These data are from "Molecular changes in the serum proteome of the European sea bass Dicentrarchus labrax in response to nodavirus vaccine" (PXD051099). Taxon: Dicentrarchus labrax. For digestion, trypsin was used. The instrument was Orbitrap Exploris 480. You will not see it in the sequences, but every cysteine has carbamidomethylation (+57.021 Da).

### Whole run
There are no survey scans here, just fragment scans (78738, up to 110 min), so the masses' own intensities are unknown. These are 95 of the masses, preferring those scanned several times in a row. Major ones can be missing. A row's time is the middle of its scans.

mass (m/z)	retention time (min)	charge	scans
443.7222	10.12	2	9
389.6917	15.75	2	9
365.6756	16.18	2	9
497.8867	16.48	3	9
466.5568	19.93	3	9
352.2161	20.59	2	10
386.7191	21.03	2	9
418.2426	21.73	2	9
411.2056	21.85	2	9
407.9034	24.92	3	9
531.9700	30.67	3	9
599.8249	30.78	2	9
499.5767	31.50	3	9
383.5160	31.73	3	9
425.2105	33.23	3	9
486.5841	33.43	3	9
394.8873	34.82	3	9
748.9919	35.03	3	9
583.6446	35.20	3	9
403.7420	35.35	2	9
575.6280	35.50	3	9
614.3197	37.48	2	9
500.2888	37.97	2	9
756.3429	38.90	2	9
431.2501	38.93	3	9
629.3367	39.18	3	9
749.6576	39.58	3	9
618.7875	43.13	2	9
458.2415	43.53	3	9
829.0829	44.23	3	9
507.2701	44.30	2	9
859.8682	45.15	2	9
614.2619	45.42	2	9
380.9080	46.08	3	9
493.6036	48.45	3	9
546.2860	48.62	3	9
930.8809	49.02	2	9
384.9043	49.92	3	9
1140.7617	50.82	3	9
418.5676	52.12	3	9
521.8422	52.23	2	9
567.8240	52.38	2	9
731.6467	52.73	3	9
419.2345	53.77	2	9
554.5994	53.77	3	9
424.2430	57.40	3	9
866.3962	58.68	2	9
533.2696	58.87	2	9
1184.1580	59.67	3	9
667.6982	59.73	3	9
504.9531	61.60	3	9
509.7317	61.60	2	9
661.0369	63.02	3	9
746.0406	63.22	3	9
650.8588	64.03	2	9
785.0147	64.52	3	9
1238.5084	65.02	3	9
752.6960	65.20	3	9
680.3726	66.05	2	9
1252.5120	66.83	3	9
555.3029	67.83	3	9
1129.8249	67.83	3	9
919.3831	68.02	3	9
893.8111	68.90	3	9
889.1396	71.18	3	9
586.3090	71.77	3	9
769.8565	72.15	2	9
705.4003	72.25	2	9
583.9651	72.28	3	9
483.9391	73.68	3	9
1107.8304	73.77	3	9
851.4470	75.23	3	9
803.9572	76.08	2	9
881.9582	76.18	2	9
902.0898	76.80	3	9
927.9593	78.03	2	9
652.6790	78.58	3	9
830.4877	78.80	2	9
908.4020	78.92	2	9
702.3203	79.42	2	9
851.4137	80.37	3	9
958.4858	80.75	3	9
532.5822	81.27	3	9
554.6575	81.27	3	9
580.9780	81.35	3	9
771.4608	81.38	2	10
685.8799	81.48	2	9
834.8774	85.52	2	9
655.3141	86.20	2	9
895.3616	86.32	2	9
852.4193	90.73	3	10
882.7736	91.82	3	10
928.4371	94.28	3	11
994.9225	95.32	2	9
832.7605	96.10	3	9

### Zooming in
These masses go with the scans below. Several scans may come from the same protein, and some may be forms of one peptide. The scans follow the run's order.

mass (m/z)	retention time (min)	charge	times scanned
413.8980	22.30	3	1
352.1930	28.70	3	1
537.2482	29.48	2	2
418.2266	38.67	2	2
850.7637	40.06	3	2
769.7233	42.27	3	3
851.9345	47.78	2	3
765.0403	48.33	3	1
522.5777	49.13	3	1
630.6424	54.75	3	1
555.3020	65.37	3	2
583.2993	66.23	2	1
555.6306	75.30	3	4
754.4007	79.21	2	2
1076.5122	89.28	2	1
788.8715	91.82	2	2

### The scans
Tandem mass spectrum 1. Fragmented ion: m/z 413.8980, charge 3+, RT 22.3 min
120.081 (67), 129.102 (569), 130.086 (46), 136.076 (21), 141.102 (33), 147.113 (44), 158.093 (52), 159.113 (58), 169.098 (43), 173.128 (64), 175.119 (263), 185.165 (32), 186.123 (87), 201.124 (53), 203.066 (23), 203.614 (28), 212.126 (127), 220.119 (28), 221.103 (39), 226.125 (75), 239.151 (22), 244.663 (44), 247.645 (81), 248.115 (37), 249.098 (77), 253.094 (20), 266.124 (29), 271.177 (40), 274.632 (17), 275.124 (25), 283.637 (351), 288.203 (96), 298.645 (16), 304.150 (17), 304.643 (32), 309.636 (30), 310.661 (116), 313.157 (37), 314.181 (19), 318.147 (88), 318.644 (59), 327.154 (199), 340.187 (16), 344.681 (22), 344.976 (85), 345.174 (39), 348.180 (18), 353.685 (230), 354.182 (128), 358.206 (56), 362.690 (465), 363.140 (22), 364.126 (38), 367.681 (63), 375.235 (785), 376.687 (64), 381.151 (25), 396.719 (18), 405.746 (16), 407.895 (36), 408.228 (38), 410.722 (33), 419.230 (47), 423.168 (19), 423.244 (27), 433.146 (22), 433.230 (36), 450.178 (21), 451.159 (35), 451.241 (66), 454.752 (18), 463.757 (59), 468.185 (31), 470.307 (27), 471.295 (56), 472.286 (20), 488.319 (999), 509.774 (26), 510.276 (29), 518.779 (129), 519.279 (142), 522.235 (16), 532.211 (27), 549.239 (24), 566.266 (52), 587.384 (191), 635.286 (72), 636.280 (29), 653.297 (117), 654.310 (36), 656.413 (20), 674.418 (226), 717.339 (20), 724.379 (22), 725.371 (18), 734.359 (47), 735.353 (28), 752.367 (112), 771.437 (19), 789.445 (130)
Shortlist:
#1 GKQHDSVLSLR	confident, 99%
Peak assignments:
y1-NH3 158.093
b2-NH3 169.098
int(LS-CO) 173.128
y1 175.119
b2 186.123
int(LS) 201.124
int(DS) 203.066
b4²⁺ 226.125
y4²⁺ 244.663
int(HD) 253.094
int(QH) 266.124
y2-NH3 271.177
b5-H2O²⁺ 274.632
b5-NH3²⁺ 275.124
b5²⁺ 283.637
y2 288.203
b3 314.181
b6-H2O²⁺ 318.147
b6-NH3²⁺ 318.644
b6²⁺ 327.154
y3-NH3 358.206
b7-H2O²⁺ 367.681
y3 375.235
b7²⁺ 376.687
int(QHD) 381.151
parent-H2O³⁺ 407.895
parent-NH3³⁺ 408.228
a4 423.244
b8²⁺ 433.230
b4 451.241
y8-H2O²⁺ 454.752
y8²⁺ 463.757
int(QHDS) 468.185
y4-H2O 470.307
y4-NH3 471.295
y4 488.319
y9-H2O²⁺ 518.779
y9-H2O²⁺ iso1 519.279
b5-NH3 549.239
b5 566.266
y5 587.384
b6-H2O 635.286
b6-NH3 636.280
b6 653.297
y6-H2O 656.413
y6 674.418
b7-H2O 734.359
b7 752.367
y7-H2O 771.437
y7 789.445

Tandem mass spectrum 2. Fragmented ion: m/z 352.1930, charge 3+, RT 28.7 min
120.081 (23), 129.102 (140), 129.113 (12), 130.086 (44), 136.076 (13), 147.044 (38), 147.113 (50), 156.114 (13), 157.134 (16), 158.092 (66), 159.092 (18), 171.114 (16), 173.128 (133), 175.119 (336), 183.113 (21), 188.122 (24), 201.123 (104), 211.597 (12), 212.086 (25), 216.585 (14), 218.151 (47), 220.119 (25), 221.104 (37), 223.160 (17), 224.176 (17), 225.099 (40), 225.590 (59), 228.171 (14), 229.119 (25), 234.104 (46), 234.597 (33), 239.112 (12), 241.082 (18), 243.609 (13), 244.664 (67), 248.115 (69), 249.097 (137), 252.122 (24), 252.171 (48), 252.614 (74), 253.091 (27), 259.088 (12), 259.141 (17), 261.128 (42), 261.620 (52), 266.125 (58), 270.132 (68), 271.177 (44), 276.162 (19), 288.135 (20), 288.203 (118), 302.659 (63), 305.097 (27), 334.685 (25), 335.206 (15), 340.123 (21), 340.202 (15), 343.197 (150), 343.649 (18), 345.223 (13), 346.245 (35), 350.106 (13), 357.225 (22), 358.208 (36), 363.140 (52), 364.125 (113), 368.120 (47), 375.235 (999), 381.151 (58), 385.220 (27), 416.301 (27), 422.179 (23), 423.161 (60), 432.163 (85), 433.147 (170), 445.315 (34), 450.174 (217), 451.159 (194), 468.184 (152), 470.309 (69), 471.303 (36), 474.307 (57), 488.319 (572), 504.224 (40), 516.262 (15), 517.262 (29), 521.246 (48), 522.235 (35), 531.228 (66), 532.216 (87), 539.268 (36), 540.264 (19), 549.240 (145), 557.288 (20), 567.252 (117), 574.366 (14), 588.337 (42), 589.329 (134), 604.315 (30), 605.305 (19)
Relative to scan 1, this peptide measures about 185.12 Da lighter. The peaks in common include scan 1's y1, y2, y3, y4 and y4²⁺. Moved by the same mass, divided by the ion's charge: that scan's b4 to 266.125 (b2 here), b5 to 381.151 (b3 here), b6 to 468.184 (b4 here), b6²⁺ to 234.597 (b4²⁺ here), b7 to 567.252 (b5 here).
Shortlist:
#1 QHDSVLSLR	confident, 99%
Peak assignments:
imm(R) 129.113
y1-NH3 158.092
int(LS-CO) 173.128
y1 175.119
int(LS-H2O) 183.113
y3²⁺ 188.122
int(LS) 201.123
int(HD-CO) 225.099
b4-H2O²⁺ 225.590
b4²⁺ 234.597
y4²⁺ 244.664
b2-H2O 248.115
b2-NH3 249.097
int(HD) 253.091
b2 266.125
y2-NH3 271.177
y2 288.203
int(HDS) 340.123
y3-H2O 357.225
y3-NH3 358.208
b3-H2O 363.140
b3-NH3 364.125
y3 375.235
b3 381.151
b4-H2O 450.174
b4-NH3 451.159
b4 468.184
y4-H2O 470.309
y4 488.319
b5-H2O 549.240
b5 567.252

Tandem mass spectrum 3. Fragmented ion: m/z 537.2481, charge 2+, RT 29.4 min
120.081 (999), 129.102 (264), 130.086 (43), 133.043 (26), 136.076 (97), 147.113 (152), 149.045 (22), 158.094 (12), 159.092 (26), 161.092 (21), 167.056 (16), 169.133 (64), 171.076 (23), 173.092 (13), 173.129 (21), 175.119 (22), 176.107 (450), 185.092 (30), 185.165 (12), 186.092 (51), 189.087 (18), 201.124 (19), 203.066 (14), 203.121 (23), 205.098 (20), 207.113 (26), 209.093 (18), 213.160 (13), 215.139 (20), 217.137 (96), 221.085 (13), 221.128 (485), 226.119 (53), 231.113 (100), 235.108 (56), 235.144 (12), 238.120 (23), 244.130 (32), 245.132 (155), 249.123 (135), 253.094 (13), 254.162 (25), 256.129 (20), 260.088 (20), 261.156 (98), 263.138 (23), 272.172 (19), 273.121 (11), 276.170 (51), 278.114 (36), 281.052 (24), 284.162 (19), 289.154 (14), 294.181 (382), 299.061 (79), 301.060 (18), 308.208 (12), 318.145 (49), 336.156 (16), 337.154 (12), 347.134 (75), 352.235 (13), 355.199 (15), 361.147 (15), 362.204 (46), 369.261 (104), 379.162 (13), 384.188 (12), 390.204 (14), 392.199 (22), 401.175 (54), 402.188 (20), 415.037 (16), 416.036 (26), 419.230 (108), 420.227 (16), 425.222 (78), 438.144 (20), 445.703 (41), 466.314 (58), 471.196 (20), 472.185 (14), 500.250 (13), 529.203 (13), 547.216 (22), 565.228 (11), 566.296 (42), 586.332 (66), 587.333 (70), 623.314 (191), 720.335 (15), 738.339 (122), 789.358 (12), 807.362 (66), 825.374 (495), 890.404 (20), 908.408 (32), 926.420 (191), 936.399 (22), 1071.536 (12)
Shortlist:
#1 FTSDGFGTNK	confident, 99%
Peak assignments:
imm(F) 120.081
y1-H2O 129.102
y1-NH3 130.086
y1 147.113
int(TS-CO) 161.092
int(TS-H2O) 171.076
int(TS) 189.087
int(SD) 203.066
int(GF) 205.098
a2 221.128
b2-H2O 231.113
y2-NH3 244.130
b2 249.123
int(SDG) 260.088
y2 261.156
int(GTN) 273.121
b3-H2O 318.145
b3 336.156
y3 362.204
y4 419.230
y5 566.296
y6 623.314
y7-H2O 720.335
y7 738.339
y8-H2O 807.362
y8 825.374
y9-H2O 908.408
y9 926.420

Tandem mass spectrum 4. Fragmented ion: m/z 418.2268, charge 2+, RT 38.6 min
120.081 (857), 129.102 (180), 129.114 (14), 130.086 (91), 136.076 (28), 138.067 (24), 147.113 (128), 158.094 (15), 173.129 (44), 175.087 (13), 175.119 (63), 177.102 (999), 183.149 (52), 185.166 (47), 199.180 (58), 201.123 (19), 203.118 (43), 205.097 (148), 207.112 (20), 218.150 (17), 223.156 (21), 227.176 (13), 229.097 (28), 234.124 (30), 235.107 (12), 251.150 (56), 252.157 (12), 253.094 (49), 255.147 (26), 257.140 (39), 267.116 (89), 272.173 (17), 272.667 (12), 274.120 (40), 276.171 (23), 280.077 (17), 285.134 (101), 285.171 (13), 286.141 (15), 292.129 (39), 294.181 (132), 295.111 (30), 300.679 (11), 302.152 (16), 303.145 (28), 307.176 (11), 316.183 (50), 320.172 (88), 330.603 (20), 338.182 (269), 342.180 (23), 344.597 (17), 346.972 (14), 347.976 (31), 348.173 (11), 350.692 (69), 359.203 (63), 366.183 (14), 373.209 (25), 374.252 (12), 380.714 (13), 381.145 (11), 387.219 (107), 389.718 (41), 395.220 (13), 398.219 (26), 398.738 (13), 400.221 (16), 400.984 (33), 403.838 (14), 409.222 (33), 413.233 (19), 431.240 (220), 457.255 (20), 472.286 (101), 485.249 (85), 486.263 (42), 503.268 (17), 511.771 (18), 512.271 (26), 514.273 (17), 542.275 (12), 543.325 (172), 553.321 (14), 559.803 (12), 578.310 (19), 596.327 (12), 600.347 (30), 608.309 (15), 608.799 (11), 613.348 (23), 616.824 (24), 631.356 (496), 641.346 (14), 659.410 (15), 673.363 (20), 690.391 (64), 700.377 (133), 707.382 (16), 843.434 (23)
Shortlist:
#1 GFSLHFK	confident, 99%
Peak assignments:
imm(F) 120.081
y1-H2O 129.102
y1-NH3 130.086
y1 147.113
int(SL-CO) 173.129
a2 177.102
int(SL) 201.123
b2 205.097
int(FS-CO) 207.112
int(LH-CO) 223.156
int(FS) 235.107
int(LH) 251.150
int(HF-CO) 257.140
y4²⁺ 272.667
b3-H2O 274.120
y2-H2O 276.171
int(HF) 285.134
b3 292.129
y2 294.181
y5-H2O²⁺ 307.176
y5²⁺ 316.183
int(SLH-H2O) 320.172
int(SLH) 338.182
y6-H2O²⁺ 380.714
y6²⁺ 389.718
int(LHF) 398.219
parent-H2O²⁺ 409.222
y3-H2O 413.233
y3 431.240
int(FSLH) 485.249
b5 542.275
y5-H2O 613.348
y5 631.356
Probable co-eluting peptide: M[+15.9949]FALSPR (2+, m/z 419.22): y1 175.119, y2 272.173, b2 295.111, y3 359.203, y4 472.286, y5 543.325, y6 690.391

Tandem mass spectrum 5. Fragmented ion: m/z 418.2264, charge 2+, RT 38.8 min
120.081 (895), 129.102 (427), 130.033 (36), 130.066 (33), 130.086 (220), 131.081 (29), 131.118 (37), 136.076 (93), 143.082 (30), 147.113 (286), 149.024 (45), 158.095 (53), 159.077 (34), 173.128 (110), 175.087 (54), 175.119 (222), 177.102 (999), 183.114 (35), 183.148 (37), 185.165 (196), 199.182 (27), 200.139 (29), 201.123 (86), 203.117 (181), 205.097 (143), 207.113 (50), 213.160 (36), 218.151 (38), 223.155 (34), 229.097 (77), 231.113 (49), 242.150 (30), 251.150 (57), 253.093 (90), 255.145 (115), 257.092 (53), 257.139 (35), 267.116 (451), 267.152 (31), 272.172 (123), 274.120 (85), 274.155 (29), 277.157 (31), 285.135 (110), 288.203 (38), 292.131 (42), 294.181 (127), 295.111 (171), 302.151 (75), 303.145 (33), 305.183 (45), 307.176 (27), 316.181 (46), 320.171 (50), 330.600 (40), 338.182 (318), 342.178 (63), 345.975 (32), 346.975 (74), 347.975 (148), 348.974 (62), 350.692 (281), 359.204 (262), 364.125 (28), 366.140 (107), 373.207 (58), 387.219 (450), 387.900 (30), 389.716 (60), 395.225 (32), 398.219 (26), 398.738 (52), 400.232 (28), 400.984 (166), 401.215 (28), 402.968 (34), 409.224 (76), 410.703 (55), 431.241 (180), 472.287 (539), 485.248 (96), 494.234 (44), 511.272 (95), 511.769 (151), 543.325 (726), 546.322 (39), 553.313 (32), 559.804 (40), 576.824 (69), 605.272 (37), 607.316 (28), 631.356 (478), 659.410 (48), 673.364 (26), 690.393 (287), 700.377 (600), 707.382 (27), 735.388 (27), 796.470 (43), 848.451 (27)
The same precursor as scan 4 and at about the same time. Shared peaks include scan 4's b2, b3, y1, y2, y3, y5, y5²⁺ and y6²⁺.
Shortlist:
#1 GFSLHFK	fairly confident, 95%
Peak assignments:
imm(F) 120.081
y1-H2O 129.102
y1-NH3 130.086
y1 147.113
a2 177.102
b2 205.097
b3-H2O 274.120
y2-NH3 277.157
b3 292.131
y2 294.181
y5-H2O²⁺ 307.176
y5²⁺ 316.181
int(SLH-H2O) 320.171
int(SLH) 338.182
y6²⁺ 389.716
int(LHF) 398.219
parent-H2O²⁺ 409.224
y3 431.241
int(FSLH) 485.248
y5 631.356
Probable co-eluting peptide: M[+15.9949]FALSPR (2+, m/z 419.22): y1 175.119, y2 272.172, b2 295.111, y3 359.204, y4 472.287, y5 543.325, y6 690.393

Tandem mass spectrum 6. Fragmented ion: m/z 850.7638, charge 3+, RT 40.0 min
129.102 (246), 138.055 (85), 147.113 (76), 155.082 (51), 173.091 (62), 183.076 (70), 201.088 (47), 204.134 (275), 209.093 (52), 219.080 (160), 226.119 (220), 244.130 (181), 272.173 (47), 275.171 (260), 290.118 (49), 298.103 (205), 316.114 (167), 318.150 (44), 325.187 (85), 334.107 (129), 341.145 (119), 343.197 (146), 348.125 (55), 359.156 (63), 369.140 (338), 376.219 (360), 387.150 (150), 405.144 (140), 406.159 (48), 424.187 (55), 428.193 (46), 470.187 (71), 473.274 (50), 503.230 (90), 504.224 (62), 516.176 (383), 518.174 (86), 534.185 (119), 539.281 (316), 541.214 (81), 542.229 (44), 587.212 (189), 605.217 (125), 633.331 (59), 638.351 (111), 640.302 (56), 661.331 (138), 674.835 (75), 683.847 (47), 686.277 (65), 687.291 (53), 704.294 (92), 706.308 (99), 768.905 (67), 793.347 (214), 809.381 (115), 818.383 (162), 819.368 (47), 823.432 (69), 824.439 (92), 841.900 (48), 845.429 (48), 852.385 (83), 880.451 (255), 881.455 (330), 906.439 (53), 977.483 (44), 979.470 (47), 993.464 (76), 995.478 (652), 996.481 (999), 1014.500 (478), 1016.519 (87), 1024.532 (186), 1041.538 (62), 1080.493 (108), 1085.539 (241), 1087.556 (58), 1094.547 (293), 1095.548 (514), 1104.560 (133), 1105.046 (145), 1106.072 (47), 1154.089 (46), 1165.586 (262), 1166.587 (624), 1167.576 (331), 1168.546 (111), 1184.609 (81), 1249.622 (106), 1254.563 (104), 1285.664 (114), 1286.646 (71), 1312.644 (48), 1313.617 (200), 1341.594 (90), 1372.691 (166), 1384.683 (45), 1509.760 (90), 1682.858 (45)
Shortlist:
#1 DKVCPAVVTAHSTVAPQQPEYPR	confident, 99%
Peak assignments:
b2-H2O 226.119
b2 244.130
y2 272.173
b3-H2O 325.187
b3 343.197
b4 503.230
b12²⁺ 633.331
y5 661.331
b13-H2O²⁺ 674.835
b13²⁺ 683.847
b15²⁺ 768.905
b17²⁺ 881.455
y8-H2O 996.481
y8 1014.500
y19²⁺ 1024.532
b10 1041.538
y9 1085.539
y20-H2O²⁺ 1095.548
y20²⁺ 1104.560
y21²⁺ 1154.089
y10-H2O 1166.587
y10-NH3 1167.576
y10 1184.609
y11 1285.664
y12 1372.691
y13 1509.760
Probable co-eluting peptide: EADAM[+15.9949]AVDGGQVYTAGK (2+, m/z 849.88): y1 147.113, b2 201.088, y2 204.134, y3 275.171, b3 316.114, y4 376.219, b4 387.150, b5 534.185, y5 539.281, y6 638.351, b7 704.294, y8 823.432, y9 880.451, y10 995.478, y11 1094.547, y12 1165.586

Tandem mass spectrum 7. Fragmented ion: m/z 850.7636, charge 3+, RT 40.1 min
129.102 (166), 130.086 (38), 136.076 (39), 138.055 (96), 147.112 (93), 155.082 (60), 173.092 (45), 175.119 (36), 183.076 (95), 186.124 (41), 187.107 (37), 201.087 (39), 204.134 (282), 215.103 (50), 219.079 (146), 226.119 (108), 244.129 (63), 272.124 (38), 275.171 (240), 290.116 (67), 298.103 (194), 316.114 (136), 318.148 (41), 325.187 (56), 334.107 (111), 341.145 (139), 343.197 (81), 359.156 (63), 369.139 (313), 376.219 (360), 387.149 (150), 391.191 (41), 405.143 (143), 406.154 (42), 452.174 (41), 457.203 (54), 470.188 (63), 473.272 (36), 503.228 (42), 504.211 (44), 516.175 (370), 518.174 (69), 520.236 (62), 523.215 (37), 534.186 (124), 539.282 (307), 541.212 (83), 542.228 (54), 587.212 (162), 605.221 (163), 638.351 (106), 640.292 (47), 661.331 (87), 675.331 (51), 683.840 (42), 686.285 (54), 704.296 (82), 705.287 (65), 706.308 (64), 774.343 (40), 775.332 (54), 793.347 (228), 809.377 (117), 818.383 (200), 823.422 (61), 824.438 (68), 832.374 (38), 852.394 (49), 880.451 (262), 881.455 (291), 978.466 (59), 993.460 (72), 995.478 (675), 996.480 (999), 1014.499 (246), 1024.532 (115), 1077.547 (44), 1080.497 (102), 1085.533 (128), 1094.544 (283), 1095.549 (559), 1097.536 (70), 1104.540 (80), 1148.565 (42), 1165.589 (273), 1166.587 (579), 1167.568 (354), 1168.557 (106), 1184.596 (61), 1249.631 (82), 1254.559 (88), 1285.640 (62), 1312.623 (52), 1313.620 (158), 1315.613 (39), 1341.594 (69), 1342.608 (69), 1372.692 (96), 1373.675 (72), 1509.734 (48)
Same precursor as scan 6 and at about the same time. Recurring here: scan 6's y8, y9, y10, y11, y12, y13, y19²⁺ and y20²⁺.
Shortlist:
#1 DKVCPAVVTAHSTVAPQQPEYPR	confident, 99%
Peak assignments:
imm(Y) 136.076
y1 175.119
b2-H2O 226.119
b2 244.129
b3-H2O 325.187
b3 343.197
b4 503.228
y5 661.331
b13-NH3²⁺ 675.331
b13²⁺ 683.840
b17²⁺ 881.455
y8-H2O 996.480
y8 1014.499
y19²⁺ 1024.532
y9 1085.533
y20-H2O²⁺ 1095.549
y20²⁺ 1104.540
y10-H2O 1166.587
y10-NH3 1167.568
y10 1184.596
y11 1285.640
y12 1372.692
y13 1509.734
Probable co-eluting peptide: EADAM[+15.9949]AVDGGQVYTAGK (2+, m/z 849.88): y1 147.112, b2 201.087, y2 204.134, y3 275.171, b3 316.114, y4 376.219, b4 387.149, b5 534.186, y5 539.282, b6 605.221, y6 638.351, b7 704.296, y9 880.451, y10 995.478, y11 1094.544, y12 1165.589, y13 1312.623

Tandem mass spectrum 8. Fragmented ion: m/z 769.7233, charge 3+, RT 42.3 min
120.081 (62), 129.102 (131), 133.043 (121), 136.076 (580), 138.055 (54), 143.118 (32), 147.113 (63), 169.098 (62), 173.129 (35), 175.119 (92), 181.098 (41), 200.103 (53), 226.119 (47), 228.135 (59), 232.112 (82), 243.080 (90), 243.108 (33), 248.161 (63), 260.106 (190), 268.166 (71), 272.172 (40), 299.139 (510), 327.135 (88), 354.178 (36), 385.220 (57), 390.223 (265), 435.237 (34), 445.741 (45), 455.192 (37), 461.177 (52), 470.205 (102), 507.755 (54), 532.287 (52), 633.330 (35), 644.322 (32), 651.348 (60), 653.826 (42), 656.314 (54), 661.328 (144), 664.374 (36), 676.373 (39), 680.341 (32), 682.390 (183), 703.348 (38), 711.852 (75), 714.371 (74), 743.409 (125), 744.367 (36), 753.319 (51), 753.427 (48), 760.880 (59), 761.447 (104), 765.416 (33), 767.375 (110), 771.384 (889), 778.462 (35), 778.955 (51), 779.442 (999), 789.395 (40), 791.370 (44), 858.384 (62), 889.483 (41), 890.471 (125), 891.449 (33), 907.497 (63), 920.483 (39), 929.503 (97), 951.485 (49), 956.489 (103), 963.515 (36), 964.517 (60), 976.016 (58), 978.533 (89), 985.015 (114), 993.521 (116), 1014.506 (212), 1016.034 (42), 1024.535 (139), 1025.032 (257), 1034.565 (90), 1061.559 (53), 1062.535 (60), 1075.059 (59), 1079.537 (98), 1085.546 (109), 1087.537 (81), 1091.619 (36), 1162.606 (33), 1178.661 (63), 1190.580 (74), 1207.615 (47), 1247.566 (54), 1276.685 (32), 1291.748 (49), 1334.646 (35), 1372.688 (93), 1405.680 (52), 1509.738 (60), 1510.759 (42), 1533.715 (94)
Relative to scan 7, this peptide measures about 243.12 Da lighter. Shared peaks include that scan's y1, y5, y8, y9, y12, y13 and y19²⁺. Shifted by that mass: that scan's b4 to 260.106 (b2 here).
Shortlist:
#1 VCPAVVTAHSTVAPQQPEYPR	confident, 99%
Peak assignments:
imm(C(cam)) 133.043
imm(Y) 136.076
y1 175.119
a2 232.112
b2 260.106
int(PAV) 268.166
y2 272.172
int(PQQ) 354.178
y3 435.237
y8²⁺ 507.755
y5 661.328
y6-H2O 771.384
y6 789.395
y18²⁺ 976.016
y8 1014.506
y19-NH3²⁺ 1016.034
y19²⁺ 1024.535
y19²⁺ iso1 1025.032
y9 1085.546
y12 1372.688
y13 1509.738

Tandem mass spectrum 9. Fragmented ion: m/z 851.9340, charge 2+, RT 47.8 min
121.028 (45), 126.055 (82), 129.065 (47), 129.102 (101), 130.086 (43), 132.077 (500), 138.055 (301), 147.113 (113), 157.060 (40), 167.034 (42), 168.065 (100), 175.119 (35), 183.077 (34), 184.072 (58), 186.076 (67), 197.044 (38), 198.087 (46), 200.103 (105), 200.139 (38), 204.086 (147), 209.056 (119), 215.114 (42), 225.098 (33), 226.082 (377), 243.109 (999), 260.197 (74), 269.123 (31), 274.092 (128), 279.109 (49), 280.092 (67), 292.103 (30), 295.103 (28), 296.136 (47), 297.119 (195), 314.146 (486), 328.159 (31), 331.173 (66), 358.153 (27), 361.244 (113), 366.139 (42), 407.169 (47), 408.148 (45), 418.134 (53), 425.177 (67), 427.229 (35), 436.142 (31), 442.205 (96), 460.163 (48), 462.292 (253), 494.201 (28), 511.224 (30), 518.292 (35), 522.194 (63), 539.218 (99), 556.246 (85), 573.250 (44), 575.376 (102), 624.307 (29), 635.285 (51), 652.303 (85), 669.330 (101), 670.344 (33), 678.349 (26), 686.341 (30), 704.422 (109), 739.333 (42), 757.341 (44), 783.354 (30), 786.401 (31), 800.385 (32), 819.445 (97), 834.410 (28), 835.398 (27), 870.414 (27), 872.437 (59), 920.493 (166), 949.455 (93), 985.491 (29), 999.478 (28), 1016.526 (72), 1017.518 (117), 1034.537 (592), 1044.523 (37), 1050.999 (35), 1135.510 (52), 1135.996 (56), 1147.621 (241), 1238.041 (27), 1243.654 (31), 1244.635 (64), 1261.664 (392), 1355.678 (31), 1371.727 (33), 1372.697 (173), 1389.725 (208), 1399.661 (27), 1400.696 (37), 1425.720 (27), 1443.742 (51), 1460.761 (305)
Shortlist: no peptide assigned

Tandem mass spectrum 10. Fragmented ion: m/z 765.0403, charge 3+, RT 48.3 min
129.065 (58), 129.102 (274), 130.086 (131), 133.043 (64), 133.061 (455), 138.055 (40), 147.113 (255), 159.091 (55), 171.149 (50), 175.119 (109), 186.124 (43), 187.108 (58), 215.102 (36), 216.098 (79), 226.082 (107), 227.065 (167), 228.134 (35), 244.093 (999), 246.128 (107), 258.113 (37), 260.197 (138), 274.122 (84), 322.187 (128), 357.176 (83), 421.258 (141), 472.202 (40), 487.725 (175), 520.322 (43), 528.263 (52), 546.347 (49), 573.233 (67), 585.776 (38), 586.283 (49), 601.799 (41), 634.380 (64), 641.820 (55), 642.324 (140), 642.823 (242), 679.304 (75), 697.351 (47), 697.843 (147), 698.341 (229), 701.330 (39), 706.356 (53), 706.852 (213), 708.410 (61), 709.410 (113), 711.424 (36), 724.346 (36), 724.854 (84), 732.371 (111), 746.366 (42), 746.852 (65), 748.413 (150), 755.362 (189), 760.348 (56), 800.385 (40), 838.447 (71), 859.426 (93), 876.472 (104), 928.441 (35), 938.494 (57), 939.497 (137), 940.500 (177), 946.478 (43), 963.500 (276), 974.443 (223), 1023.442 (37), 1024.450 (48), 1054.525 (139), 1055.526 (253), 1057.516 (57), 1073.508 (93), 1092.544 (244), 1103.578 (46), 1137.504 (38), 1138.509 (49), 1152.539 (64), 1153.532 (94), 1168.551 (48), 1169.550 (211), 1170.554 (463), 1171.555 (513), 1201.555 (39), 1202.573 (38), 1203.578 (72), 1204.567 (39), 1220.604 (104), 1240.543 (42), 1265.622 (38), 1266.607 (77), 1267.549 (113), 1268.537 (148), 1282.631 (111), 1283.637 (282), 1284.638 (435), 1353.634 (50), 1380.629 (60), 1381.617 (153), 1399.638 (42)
Shortlist:
#1 CLKPCTVDVQESQNNVVFR	confident, 99%
Peak assignments:
a1 133.043
y1 175.119
a2 246.128
b2 274.122
y2 322.187
int(VQE) 357.176
y3 421.258
int(DVQE) 472.202
b8²⁺ 487.725
y4 520.322
int(PCTVD) 573.233
y10-H2O²⁺ 601.799
y6 748.413
b6 760.348
b7 859.426
y7 876.472
y8-NH3 946.478
y8 963.500
b8 974.443
b9 1073.508
y9 1092.544
y10-NH3 1203.578
y10 1220.604
b12-H2O 1399.638

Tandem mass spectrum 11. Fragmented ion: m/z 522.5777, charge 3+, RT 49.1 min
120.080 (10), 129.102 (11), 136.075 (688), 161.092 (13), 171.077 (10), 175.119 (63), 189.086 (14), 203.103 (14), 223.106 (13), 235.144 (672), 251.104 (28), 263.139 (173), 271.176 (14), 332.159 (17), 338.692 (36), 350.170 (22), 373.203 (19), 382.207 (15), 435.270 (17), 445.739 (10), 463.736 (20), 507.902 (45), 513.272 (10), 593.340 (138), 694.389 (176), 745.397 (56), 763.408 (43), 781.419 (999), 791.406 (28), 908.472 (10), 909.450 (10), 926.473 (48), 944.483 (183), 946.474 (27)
Shortlist: no reliable match
Several fragments fit a peptide of similar m/z: VYSTASFLR (2+, m/z 522.28): y1 175.119, b2 263.139, b3 350.170, y3 435.270, y5 593.340, y6 694.389, y7 781.419, y8 944.483

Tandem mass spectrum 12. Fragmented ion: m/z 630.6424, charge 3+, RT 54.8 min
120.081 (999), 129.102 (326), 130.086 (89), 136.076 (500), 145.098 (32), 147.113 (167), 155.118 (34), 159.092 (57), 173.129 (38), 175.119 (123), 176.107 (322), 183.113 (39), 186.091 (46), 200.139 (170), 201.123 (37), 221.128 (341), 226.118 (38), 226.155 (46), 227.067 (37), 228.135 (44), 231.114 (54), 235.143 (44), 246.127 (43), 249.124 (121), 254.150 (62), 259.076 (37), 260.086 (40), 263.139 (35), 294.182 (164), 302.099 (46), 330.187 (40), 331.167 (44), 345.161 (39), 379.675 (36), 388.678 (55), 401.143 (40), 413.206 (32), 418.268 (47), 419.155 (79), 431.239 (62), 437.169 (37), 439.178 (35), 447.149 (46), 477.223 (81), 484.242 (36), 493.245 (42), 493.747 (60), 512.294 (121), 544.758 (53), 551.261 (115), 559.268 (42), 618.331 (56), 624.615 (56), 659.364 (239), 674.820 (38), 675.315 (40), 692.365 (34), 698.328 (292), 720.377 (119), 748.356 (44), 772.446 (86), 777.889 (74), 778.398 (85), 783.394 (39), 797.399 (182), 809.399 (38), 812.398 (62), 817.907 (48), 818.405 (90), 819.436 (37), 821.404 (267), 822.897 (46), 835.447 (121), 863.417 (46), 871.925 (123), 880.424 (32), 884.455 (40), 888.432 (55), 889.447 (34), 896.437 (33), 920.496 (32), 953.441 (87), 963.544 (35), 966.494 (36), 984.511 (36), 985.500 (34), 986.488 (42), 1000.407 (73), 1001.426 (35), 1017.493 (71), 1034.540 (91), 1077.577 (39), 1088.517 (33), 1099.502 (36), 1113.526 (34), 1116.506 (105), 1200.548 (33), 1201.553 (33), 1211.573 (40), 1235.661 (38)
Against scan 3, this peptide measures about 816.42 Da heavier. Shared peaks include scan 3's b2 and y1. Shifted by that mass: that scan's y2 to 1077.577 (y9 here), y4 to 1235.661 (y11 here).
Shortlist:
#1 FTSDGFGTNKGFSLHFK	confident, 99%
Peak assignments:
imm(F) 120.081
y1-H2O 129.102
y1-NH3 130.086
y1 147.113
a2 221.128
b2-H2O 231.114
b2 249.124
int(SDG) 260.086
y2 294.182
y3 431.239
y11²⁺ 618.331
y13²⁺ 720.377
y14²⁺ 777.889
y15-H2O²⁺ 812.398
y15²⁺ 821.404
y7 835.447
b16-H2O²⁺ 863.417
y16²⁺ 871.925
y8 963.544
y9 1077.577
y11 1235.661
Probable co-eluting peptide: EDGYVFSSAMR (2+, m/z 631.28): y1 175.119, b3 302.099, y5 551.261, y6 698.328, y7 797.399

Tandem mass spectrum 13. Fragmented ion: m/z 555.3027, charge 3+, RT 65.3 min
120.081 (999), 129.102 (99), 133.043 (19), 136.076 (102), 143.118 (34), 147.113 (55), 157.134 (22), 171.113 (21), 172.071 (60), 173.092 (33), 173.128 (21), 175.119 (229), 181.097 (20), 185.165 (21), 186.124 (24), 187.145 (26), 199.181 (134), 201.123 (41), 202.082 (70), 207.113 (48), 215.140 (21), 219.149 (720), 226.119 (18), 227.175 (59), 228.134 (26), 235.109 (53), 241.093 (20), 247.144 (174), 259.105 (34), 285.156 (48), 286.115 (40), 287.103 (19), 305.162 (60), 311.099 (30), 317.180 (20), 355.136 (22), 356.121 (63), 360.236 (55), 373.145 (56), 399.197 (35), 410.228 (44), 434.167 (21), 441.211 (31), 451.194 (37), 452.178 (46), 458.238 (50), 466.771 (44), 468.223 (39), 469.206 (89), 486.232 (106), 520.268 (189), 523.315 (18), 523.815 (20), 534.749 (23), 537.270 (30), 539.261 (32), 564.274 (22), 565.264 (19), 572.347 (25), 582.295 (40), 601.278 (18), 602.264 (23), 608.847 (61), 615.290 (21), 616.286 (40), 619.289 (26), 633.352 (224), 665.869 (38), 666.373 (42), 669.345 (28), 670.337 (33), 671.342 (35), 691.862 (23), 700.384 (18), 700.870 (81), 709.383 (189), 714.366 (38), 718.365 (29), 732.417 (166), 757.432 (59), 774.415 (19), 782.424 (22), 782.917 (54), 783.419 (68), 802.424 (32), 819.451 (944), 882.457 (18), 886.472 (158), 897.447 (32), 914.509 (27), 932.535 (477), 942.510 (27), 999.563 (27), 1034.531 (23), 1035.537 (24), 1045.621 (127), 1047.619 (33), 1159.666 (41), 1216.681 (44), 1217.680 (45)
Shortlist:
#1 VFSNGNLISVLCGKR	confident, 99%
Peak assignments:
imm(F) 120.081
imm(C(cam)) 133.043
int(NG) 172.071
int(IS-CO) 173.128
y1 175.119
int(GK) 186.124
int(LI-CO) 199.181
int(IS) 201.123
int(SN) 202.082
int(FS-CO) 207.113
a2 219.149
int(LI) 227.175
int(NL) 228.134
int(FS) 235.109
int(SNG-H2O) 241.093
b2 247.144
int(SNG) 259.105
int(GNL) 285.156
int(NGN) 286.115
y5²⁺ 317.180
y3 360.236
int(SNGN) 373.145
int(NGNL) 399.197
y7²⁺ 410.228
y8²⁺ 466.771
y4 520.268
y9²⁺ 523.315
y9²⁺ iso1 523.815
b6-H2O 601.278
b6-NH3 602.264
y11²⁺ 608.847
b6 619.289
y5 633.352
y12²⁺ 665.869
y12²⁺ iso1 666.373
y13-H2O²⁺ 700.384
y13-NH3²⁺ 700.870
y13²⁺ 709.383
b7-H2O 714.366
y6 732.417
y14-NH3²⁺ 774.415
y14²⁺ 782.917
y14²⁺ iso1 783.419
y7-NH3 802.424
y7 819.451
y8 932.535
y9 1045.621
y10 1159.666
y11 1216.681
y11 iso1 1217.680

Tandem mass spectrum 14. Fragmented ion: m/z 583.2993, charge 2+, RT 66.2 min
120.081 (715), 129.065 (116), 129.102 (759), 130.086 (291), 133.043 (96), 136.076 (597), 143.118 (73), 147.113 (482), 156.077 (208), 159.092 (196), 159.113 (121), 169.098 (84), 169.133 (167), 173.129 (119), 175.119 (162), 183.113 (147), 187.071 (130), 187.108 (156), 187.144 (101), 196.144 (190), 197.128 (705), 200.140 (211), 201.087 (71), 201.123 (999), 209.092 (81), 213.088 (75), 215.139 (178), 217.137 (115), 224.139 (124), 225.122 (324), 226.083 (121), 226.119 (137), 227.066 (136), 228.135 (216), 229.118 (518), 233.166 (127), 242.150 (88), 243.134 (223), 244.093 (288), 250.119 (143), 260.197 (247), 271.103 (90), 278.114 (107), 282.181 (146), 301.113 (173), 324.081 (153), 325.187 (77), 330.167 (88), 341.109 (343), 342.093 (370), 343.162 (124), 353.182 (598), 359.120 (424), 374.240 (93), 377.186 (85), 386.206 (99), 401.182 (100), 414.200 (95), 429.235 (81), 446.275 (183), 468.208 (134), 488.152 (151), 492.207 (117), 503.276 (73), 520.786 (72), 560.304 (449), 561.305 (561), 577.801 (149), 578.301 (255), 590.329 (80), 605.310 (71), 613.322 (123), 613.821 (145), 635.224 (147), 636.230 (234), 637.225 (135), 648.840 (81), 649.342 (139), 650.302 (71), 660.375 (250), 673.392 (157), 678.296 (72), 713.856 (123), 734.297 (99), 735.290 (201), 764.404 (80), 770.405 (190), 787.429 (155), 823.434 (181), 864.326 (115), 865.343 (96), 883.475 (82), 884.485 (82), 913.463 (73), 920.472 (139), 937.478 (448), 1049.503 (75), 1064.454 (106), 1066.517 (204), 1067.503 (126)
Shortlist:
#1 VENYVDWIK	confident, 99%
Peak assignments:
y1-H2O 129.102
y1-NH3 130.086
imm(Y) 136.076
y1 147.113
imm(W) 159.092
a2 201.123
b2 229.118
y2 260.197
b3 343.162
int(VDW) 401.182
y3 446.275
int(NYVD) 492.207
y4 561.305
y5 660.375
y6 823.434
y7 937.478
y8-NH3 1049.503
y8 1066.517

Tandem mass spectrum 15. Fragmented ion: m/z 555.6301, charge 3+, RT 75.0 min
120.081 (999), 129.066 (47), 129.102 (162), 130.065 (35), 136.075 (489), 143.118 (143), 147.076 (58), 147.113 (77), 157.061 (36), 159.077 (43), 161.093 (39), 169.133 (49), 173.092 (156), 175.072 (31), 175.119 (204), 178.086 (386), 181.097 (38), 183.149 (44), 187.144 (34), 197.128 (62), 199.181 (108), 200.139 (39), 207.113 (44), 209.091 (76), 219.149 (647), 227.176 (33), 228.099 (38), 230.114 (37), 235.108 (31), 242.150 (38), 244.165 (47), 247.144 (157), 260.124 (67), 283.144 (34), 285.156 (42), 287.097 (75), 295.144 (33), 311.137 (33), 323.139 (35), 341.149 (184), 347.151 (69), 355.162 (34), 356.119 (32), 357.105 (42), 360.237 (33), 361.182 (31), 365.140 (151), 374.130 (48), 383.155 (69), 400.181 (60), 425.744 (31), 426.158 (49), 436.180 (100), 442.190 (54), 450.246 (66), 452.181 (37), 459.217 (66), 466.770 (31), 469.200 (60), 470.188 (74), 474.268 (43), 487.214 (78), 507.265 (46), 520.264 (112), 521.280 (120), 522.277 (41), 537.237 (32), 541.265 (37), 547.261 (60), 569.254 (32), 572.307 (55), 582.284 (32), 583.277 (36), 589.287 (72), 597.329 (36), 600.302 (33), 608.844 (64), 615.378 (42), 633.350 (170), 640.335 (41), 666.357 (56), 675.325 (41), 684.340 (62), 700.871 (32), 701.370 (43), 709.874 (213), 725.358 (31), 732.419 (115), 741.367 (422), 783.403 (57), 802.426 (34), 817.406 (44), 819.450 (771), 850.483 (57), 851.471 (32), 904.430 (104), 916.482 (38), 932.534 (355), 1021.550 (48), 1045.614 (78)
Compared with scan 13, this peptide measures about 0.98 Da heavier. The peaks in common include scan 13's y4, y5, y6, y7, y8, y8²⁺, y9 and y11²⁺. Moved by the same mass, divided by the ion's charge: that scan's y12²⁺ to 666.357, y13²⁺ to 709.874, y14²⁺ to 783.403.
Shortlist:
#1 VFSN[+0.9840]GNLISVLCGKR	confident, 98%
Peak assignments:
imm(F) 120.081
y1 175.119
int(LI-CO) 199.181
int(FS-CO) 207.113
a2 219.149
int(LI) 227.176
int(FS) 235.108
b2 247.144
int(GNL) 285.156
int(N[+0.9840]GN) 287.097
y3 360.237
int(SN[+0.9840]GN) 374.130
int(N[+0.9840]GNL) 400.181
y8²⁺ 466.770
y4 520.264
y11²⁺ 608.844
y5 633.350
y12²⁺ 666.357
y13-H2O²⁺ 700.871
y13-H2O²⁺ iso1 701.370
y13²⁺ 709.874
y6 732.419
y14²⁺ 783.403
y7-NH3 802.426
y7 819.450
y8 932.534
y9 1045.614

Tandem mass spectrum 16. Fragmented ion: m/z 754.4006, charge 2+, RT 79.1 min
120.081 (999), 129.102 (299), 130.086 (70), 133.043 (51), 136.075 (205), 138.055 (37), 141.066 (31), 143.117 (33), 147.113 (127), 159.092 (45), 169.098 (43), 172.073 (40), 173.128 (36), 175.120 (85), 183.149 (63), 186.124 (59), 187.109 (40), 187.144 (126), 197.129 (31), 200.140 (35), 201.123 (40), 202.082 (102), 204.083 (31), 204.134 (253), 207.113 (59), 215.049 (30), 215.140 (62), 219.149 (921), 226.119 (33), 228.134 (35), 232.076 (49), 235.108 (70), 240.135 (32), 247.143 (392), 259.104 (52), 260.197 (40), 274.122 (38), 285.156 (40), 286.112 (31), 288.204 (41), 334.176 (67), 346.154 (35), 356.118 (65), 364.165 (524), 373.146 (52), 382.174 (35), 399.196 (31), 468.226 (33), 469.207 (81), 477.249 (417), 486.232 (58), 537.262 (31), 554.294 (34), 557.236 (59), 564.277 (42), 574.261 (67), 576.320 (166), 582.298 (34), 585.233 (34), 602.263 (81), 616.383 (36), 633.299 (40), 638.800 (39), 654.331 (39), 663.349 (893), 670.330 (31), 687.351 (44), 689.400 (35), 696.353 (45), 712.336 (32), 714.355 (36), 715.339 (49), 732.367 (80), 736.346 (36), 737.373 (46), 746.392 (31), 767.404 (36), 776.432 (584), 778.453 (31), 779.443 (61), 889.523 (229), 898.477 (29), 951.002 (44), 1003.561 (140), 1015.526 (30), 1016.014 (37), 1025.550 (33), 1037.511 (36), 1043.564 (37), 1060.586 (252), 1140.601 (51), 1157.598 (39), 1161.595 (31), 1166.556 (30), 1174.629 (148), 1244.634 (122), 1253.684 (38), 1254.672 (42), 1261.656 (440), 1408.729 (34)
Relative to scan 13, the neutral mass is about 156.10 Da lighter. Recurring here: scan 13's b2. Moved by the same mass: that scan's y3 to 204.134 (y2 here), y4 to 364.165 (y3 here), y5 to 477.249 (y4 here), y6 to 576.320 (y5 here), y7 to 663.349 (y6 here).
Shortlist:
#1 VFSNGNLISVLCGK	confident, 99%
Peak assignments:
imm(F) 120.081
y1-H2O 129.102
y1-NH3 130.086
imm(C(cam)) 133.043
y1 147.113
int(NG) 172.073
int(IS-CO) 173.128
y2-H2O 186.124
y2-NH3 187.109
int(NL-CO) 200.140
int(IS) 201.123
int(SN) 202.082
y2 204.134
int(FS-CO) 207.113
a2 219.149
int(NL) 228.134
int(FS) 235.108
b2 247.143
int(SNG) 259.104
int(LC) 274.122
int(GNL) 285.156
b3 334.176
y3-H2O 346.154
y3 364.165
int(SNGN) 373.146
int(NGNL) 399.196
y4 477.249
y5 576.320
b6-NH3 602.263
y6 663.349
y13-NH3²⁺ 696.353
b7-H2O 714.355
b7-NH3 715.339
b7 732.367
y7 776.432
y8 889.523
y9 1003.561
y10-NH3 1043.564
y10 1060.586
y11-NH3 1157.598
y11 1174.629
y12-NH3 1244.634
y12 1261.656
y13 1408.729

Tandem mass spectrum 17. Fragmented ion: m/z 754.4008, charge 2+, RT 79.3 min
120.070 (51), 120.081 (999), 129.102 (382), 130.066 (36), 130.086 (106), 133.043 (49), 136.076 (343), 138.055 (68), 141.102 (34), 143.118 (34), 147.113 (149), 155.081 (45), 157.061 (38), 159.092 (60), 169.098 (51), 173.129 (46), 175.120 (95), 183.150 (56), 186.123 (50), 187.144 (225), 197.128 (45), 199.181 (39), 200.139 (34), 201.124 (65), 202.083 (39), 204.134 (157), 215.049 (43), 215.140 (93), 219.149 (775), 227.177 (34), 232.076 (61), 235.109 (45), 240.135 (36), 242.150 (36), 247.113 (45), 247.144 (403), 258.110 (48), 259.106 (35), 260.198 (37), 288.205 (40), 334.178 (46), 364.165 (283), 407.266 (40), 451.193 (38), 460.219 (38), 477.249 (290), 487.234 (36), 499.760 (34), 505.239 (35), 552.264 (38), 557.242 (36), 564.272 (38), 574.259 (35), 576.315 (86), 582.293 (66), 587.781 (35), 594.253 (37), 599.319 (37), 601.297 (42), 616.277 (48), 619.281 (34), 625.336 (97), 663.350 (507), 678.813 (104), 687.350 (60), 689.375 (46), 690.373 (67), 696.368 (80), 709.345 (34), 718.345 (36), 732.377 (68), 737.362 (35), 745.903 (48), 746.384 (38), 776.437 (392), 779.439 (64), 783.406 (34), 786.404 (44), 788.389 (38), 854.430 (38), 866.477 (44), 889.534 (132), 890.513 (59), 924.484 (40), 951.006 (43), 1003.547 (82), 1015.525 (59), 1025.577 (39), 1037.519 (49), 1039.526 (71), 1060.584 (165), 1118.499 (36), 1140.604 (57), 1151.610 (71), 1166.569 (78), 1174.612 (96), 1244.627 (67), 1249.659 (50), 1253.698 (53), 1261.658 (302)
The same precursor as scan 16 and at about the same time. Shared peaks include scan 16's y4, y5, y6, y7, y9, y10, y11 and y12.
Shortlist:
#1 VFSNGNLISVLCGK	confident, 99%
Peak assignments:
imm(F) 120.081
y1-H2O 129.102
y1-NH3 130.086
imm(C(cam)) 133.043
y1 147.113
int(IS-CO) 173.129
y2-H2O 186.123
int(LI-CO) 199.181
int(IS) 201.124
int(SN) 202.083
y2 204.134
a2 219.149
int(LI) 227.177
int(FS) 235.109
b2 247.144
int(SNG) 259.106
b3 334.178
y3 364.165
y4-NH3 460.219
y4 477.249
b5-H2O 487.234
b5 505.239
y5 576.315
b6 619.281
y6 663.350
b7 732.377
y7 776.437
y9 1003.547
y10 1060.584
y11 1174.612
y12-NH3 1244.627
y12 1261.658

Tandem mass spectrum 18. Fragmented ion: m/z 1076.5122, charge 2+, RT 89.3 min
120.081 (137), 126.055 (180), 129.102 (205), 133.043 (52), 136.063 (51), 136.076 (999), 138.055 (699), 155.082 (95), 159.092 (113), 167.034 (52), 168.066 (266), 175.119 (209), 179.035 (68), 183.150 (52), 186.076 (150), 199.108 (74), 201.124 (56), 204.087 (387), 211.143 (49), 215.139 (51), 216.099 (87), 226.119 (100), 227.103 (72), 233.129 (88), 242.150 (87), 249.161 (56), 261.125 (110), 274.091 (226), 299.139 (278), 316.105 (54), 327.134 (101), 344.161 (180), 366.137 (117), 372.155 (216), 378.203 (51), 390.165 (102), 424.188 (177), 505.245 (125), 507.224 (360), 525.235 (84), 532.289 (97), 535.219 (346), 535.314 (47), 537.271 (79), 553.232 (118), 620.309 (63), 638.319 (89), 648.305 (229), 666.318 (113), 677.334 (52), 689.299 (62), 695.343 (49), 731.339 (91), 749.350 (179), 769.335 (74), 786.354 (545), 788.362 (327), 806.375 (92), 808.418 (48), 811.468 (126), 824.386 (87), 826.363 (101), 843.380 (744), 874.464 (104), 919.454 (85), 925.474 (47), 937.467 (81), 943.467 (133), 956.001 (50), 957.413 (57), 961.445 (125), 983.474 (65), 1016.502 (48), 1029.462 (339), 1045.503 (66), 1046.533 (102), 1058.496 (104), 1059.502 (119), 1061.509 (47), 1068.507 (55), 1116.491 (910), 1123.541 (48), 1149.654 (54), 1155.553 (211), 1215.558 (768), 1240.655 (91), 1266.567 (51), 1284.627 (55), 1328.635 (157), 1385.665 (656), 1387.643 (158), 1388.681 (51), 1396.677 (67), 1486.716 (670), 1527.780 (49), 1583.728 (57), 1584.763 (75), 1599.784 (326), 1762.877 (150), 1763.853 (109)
Shortlist:
#1 EPYYLTGIVSWGPPCQER	confident, 99%
Peak assignments:
imm(C(cam)) 133.043
imm(Y) 136.076
int(GP) 155.082
imm(W) 159.092
y1 175.119
a2 199.108
int(LT) 215.139
b2 227.103
int(PY-CO) 233.129
int(PY) 261.125
int(YY-CO) 299.139
int(YY) 327.134
b3-H2O 372.155
int(YLT) 378.203
b3 390.165
int(PYY) 424.188
a4 525.235
b4-H2O 535.219
int(PYYL) 537.271
b4 553.232
a5 638.319
b5-H2O 648.305
b5 666.318
y5 689.299
int(PYYLTG) 695.343
b6-H2O 749.350
y6-NH3 769.335
y6 786.354
b7-H2O 806.375
b7 824.386
y7-NH3 826.363
y7 843.380
b8-H2O 919.454
b8 937.467
y8 1029.462
y9 1116.491
y10 1215.558
y11 1328.635
y12 1385.665
y13 1486.716
y14 1599.784
y15 1762.877

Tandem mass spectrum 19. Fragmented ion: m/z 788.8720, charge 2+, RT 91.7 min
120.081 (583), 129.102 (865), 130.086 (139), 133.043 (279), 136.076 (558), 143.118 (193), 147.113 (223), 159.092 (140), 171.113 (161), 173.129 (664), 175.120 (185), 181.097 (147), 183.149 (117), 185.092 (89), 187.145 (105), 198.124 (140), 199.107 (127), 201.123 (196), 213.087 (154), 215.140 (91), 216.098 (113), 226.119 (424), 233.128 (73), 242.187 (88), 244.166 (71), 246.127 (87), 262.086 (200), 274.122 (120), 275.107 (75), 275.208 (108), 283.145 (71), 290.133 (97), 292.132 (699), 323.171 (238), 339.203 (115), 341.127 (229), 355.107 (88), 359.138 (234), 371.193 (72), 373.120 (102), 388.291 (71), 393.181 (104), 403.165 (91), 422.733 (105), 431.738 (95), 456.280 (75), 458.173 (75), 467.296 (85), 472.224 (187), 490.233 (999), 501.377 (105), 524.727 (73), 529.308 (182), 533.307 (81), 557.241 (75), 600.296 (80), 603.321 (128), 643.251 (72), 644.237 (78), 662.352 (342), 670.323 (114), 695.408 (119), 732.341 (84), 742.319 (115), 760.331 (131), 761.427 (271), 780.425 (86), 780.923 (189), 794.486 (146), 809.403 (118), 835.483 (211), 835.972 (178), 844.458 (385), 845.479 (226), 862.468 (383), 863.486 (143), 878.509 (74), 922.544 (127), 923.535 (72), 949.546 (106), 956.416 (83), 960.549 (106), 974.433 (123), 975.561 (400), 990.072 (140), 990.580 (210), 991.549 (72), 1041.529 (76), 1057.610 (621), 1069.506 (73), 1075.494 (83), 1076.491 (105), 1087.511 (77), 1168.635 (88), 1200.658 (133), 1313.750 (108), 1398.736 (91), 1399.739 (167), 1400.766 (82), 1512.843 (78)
Shortlist:
#1 QTCVDGVVDLPTCL	fairly confident, 90%
Peak assignments:
imm(C(cam)) 133.043
b2-NH3 213.087
y2-H2O 274.122
y2 292.132
b3-NH3 373.120
y3 393.181
y4-H2O 472.224
y4 490.233
y5 603.321
b6-H2O 643.251
b6-NH3 644.237
b7-H2O 742.319
b7 760.331
b9-H2O 956.416
b9 974.433
b10-H2O 1069.506
b10 1087.511

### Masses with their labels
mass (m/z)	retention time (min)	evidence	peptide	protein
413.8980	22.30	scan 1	GKQHDSVLSLR	Beta-2-glycoprotein 1 (A0A8P4FW50)
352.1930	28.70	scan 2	QHDSVLSLR	Beta-2-glycoprotein 1 (A0A8P4FW50)
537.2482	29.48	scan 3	FTSDGFGTNK	Complement component 1, r subcomponent (A0A8P4KMZ6)
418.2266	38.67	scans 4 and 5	GFSLHFK	Complement component 1, r subcomponent (A0A8P4KMZ6)
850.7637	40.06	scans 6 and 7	DKVCPAVVTAHSTVAPQQPEYPR	Complement component 1, r subcomponent (A0A8P4KMZ6)
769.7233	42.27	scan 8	VCPAVVTAHSTVAPQQPEYPR	Complement component 1, r subcomponent (A0A8P4KMZ6)
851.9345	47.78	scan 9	not assigned	-
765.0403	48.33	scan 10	CLKPCTVDVQESQNNVVFR	Beta-2-glycoprotein 1 (A0A8P4FW50)
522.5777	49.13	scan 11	not assigned	-
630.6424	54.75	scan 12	FTSDGFGTNKGFSLHFK	Complement component 1, r subcomponent (A0A8P4KMZ6)
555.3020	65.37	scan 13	VFSNGNLISVLCGKR	Complement component 1, r subcomponent (A0A8P4KMZ6)
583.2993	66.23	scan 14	VENYVDWIK	Complement component 1, r subcomponent (A0A8P4KMZ6)
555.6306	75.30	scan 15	VFSN[+0.9840]GNLISVLCGKR	Complement component 1, r subcomponent (A0A8P4KMZ6)
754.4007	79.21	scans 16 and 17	VFSNGNLISVLCGK	Complement component 1, r subcomponent (A0A8P4KMZ6)
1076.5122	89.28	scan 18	EPYYLTGIVSWGPPCQER	Complement component 1, r subcomponent (A0A8P4KMZ6)
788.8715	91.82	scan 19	QTCVDGVVDLPTCL	Beta-2-glycoprotein 1 (A0A8P4FW50)

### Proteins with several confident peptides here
- Scans 1, 2, 10 and 19: 4 peptides of Beta-2-glycoprotein 1 (A0A8P4FW50). These scans cover residues 122-140 and 162-186 of its 186 residues.
- Scans 3, 4, 5, 6, 7, 8, 12, 13, 14, 15, 16, 17 and 18: 9 peptides of Complement component 1, r subcomponent (A0A8P4KMZ6). These scans cover residues 72-86, 270-286, 289-311, 651-668 and 677-685 of its 700 residues.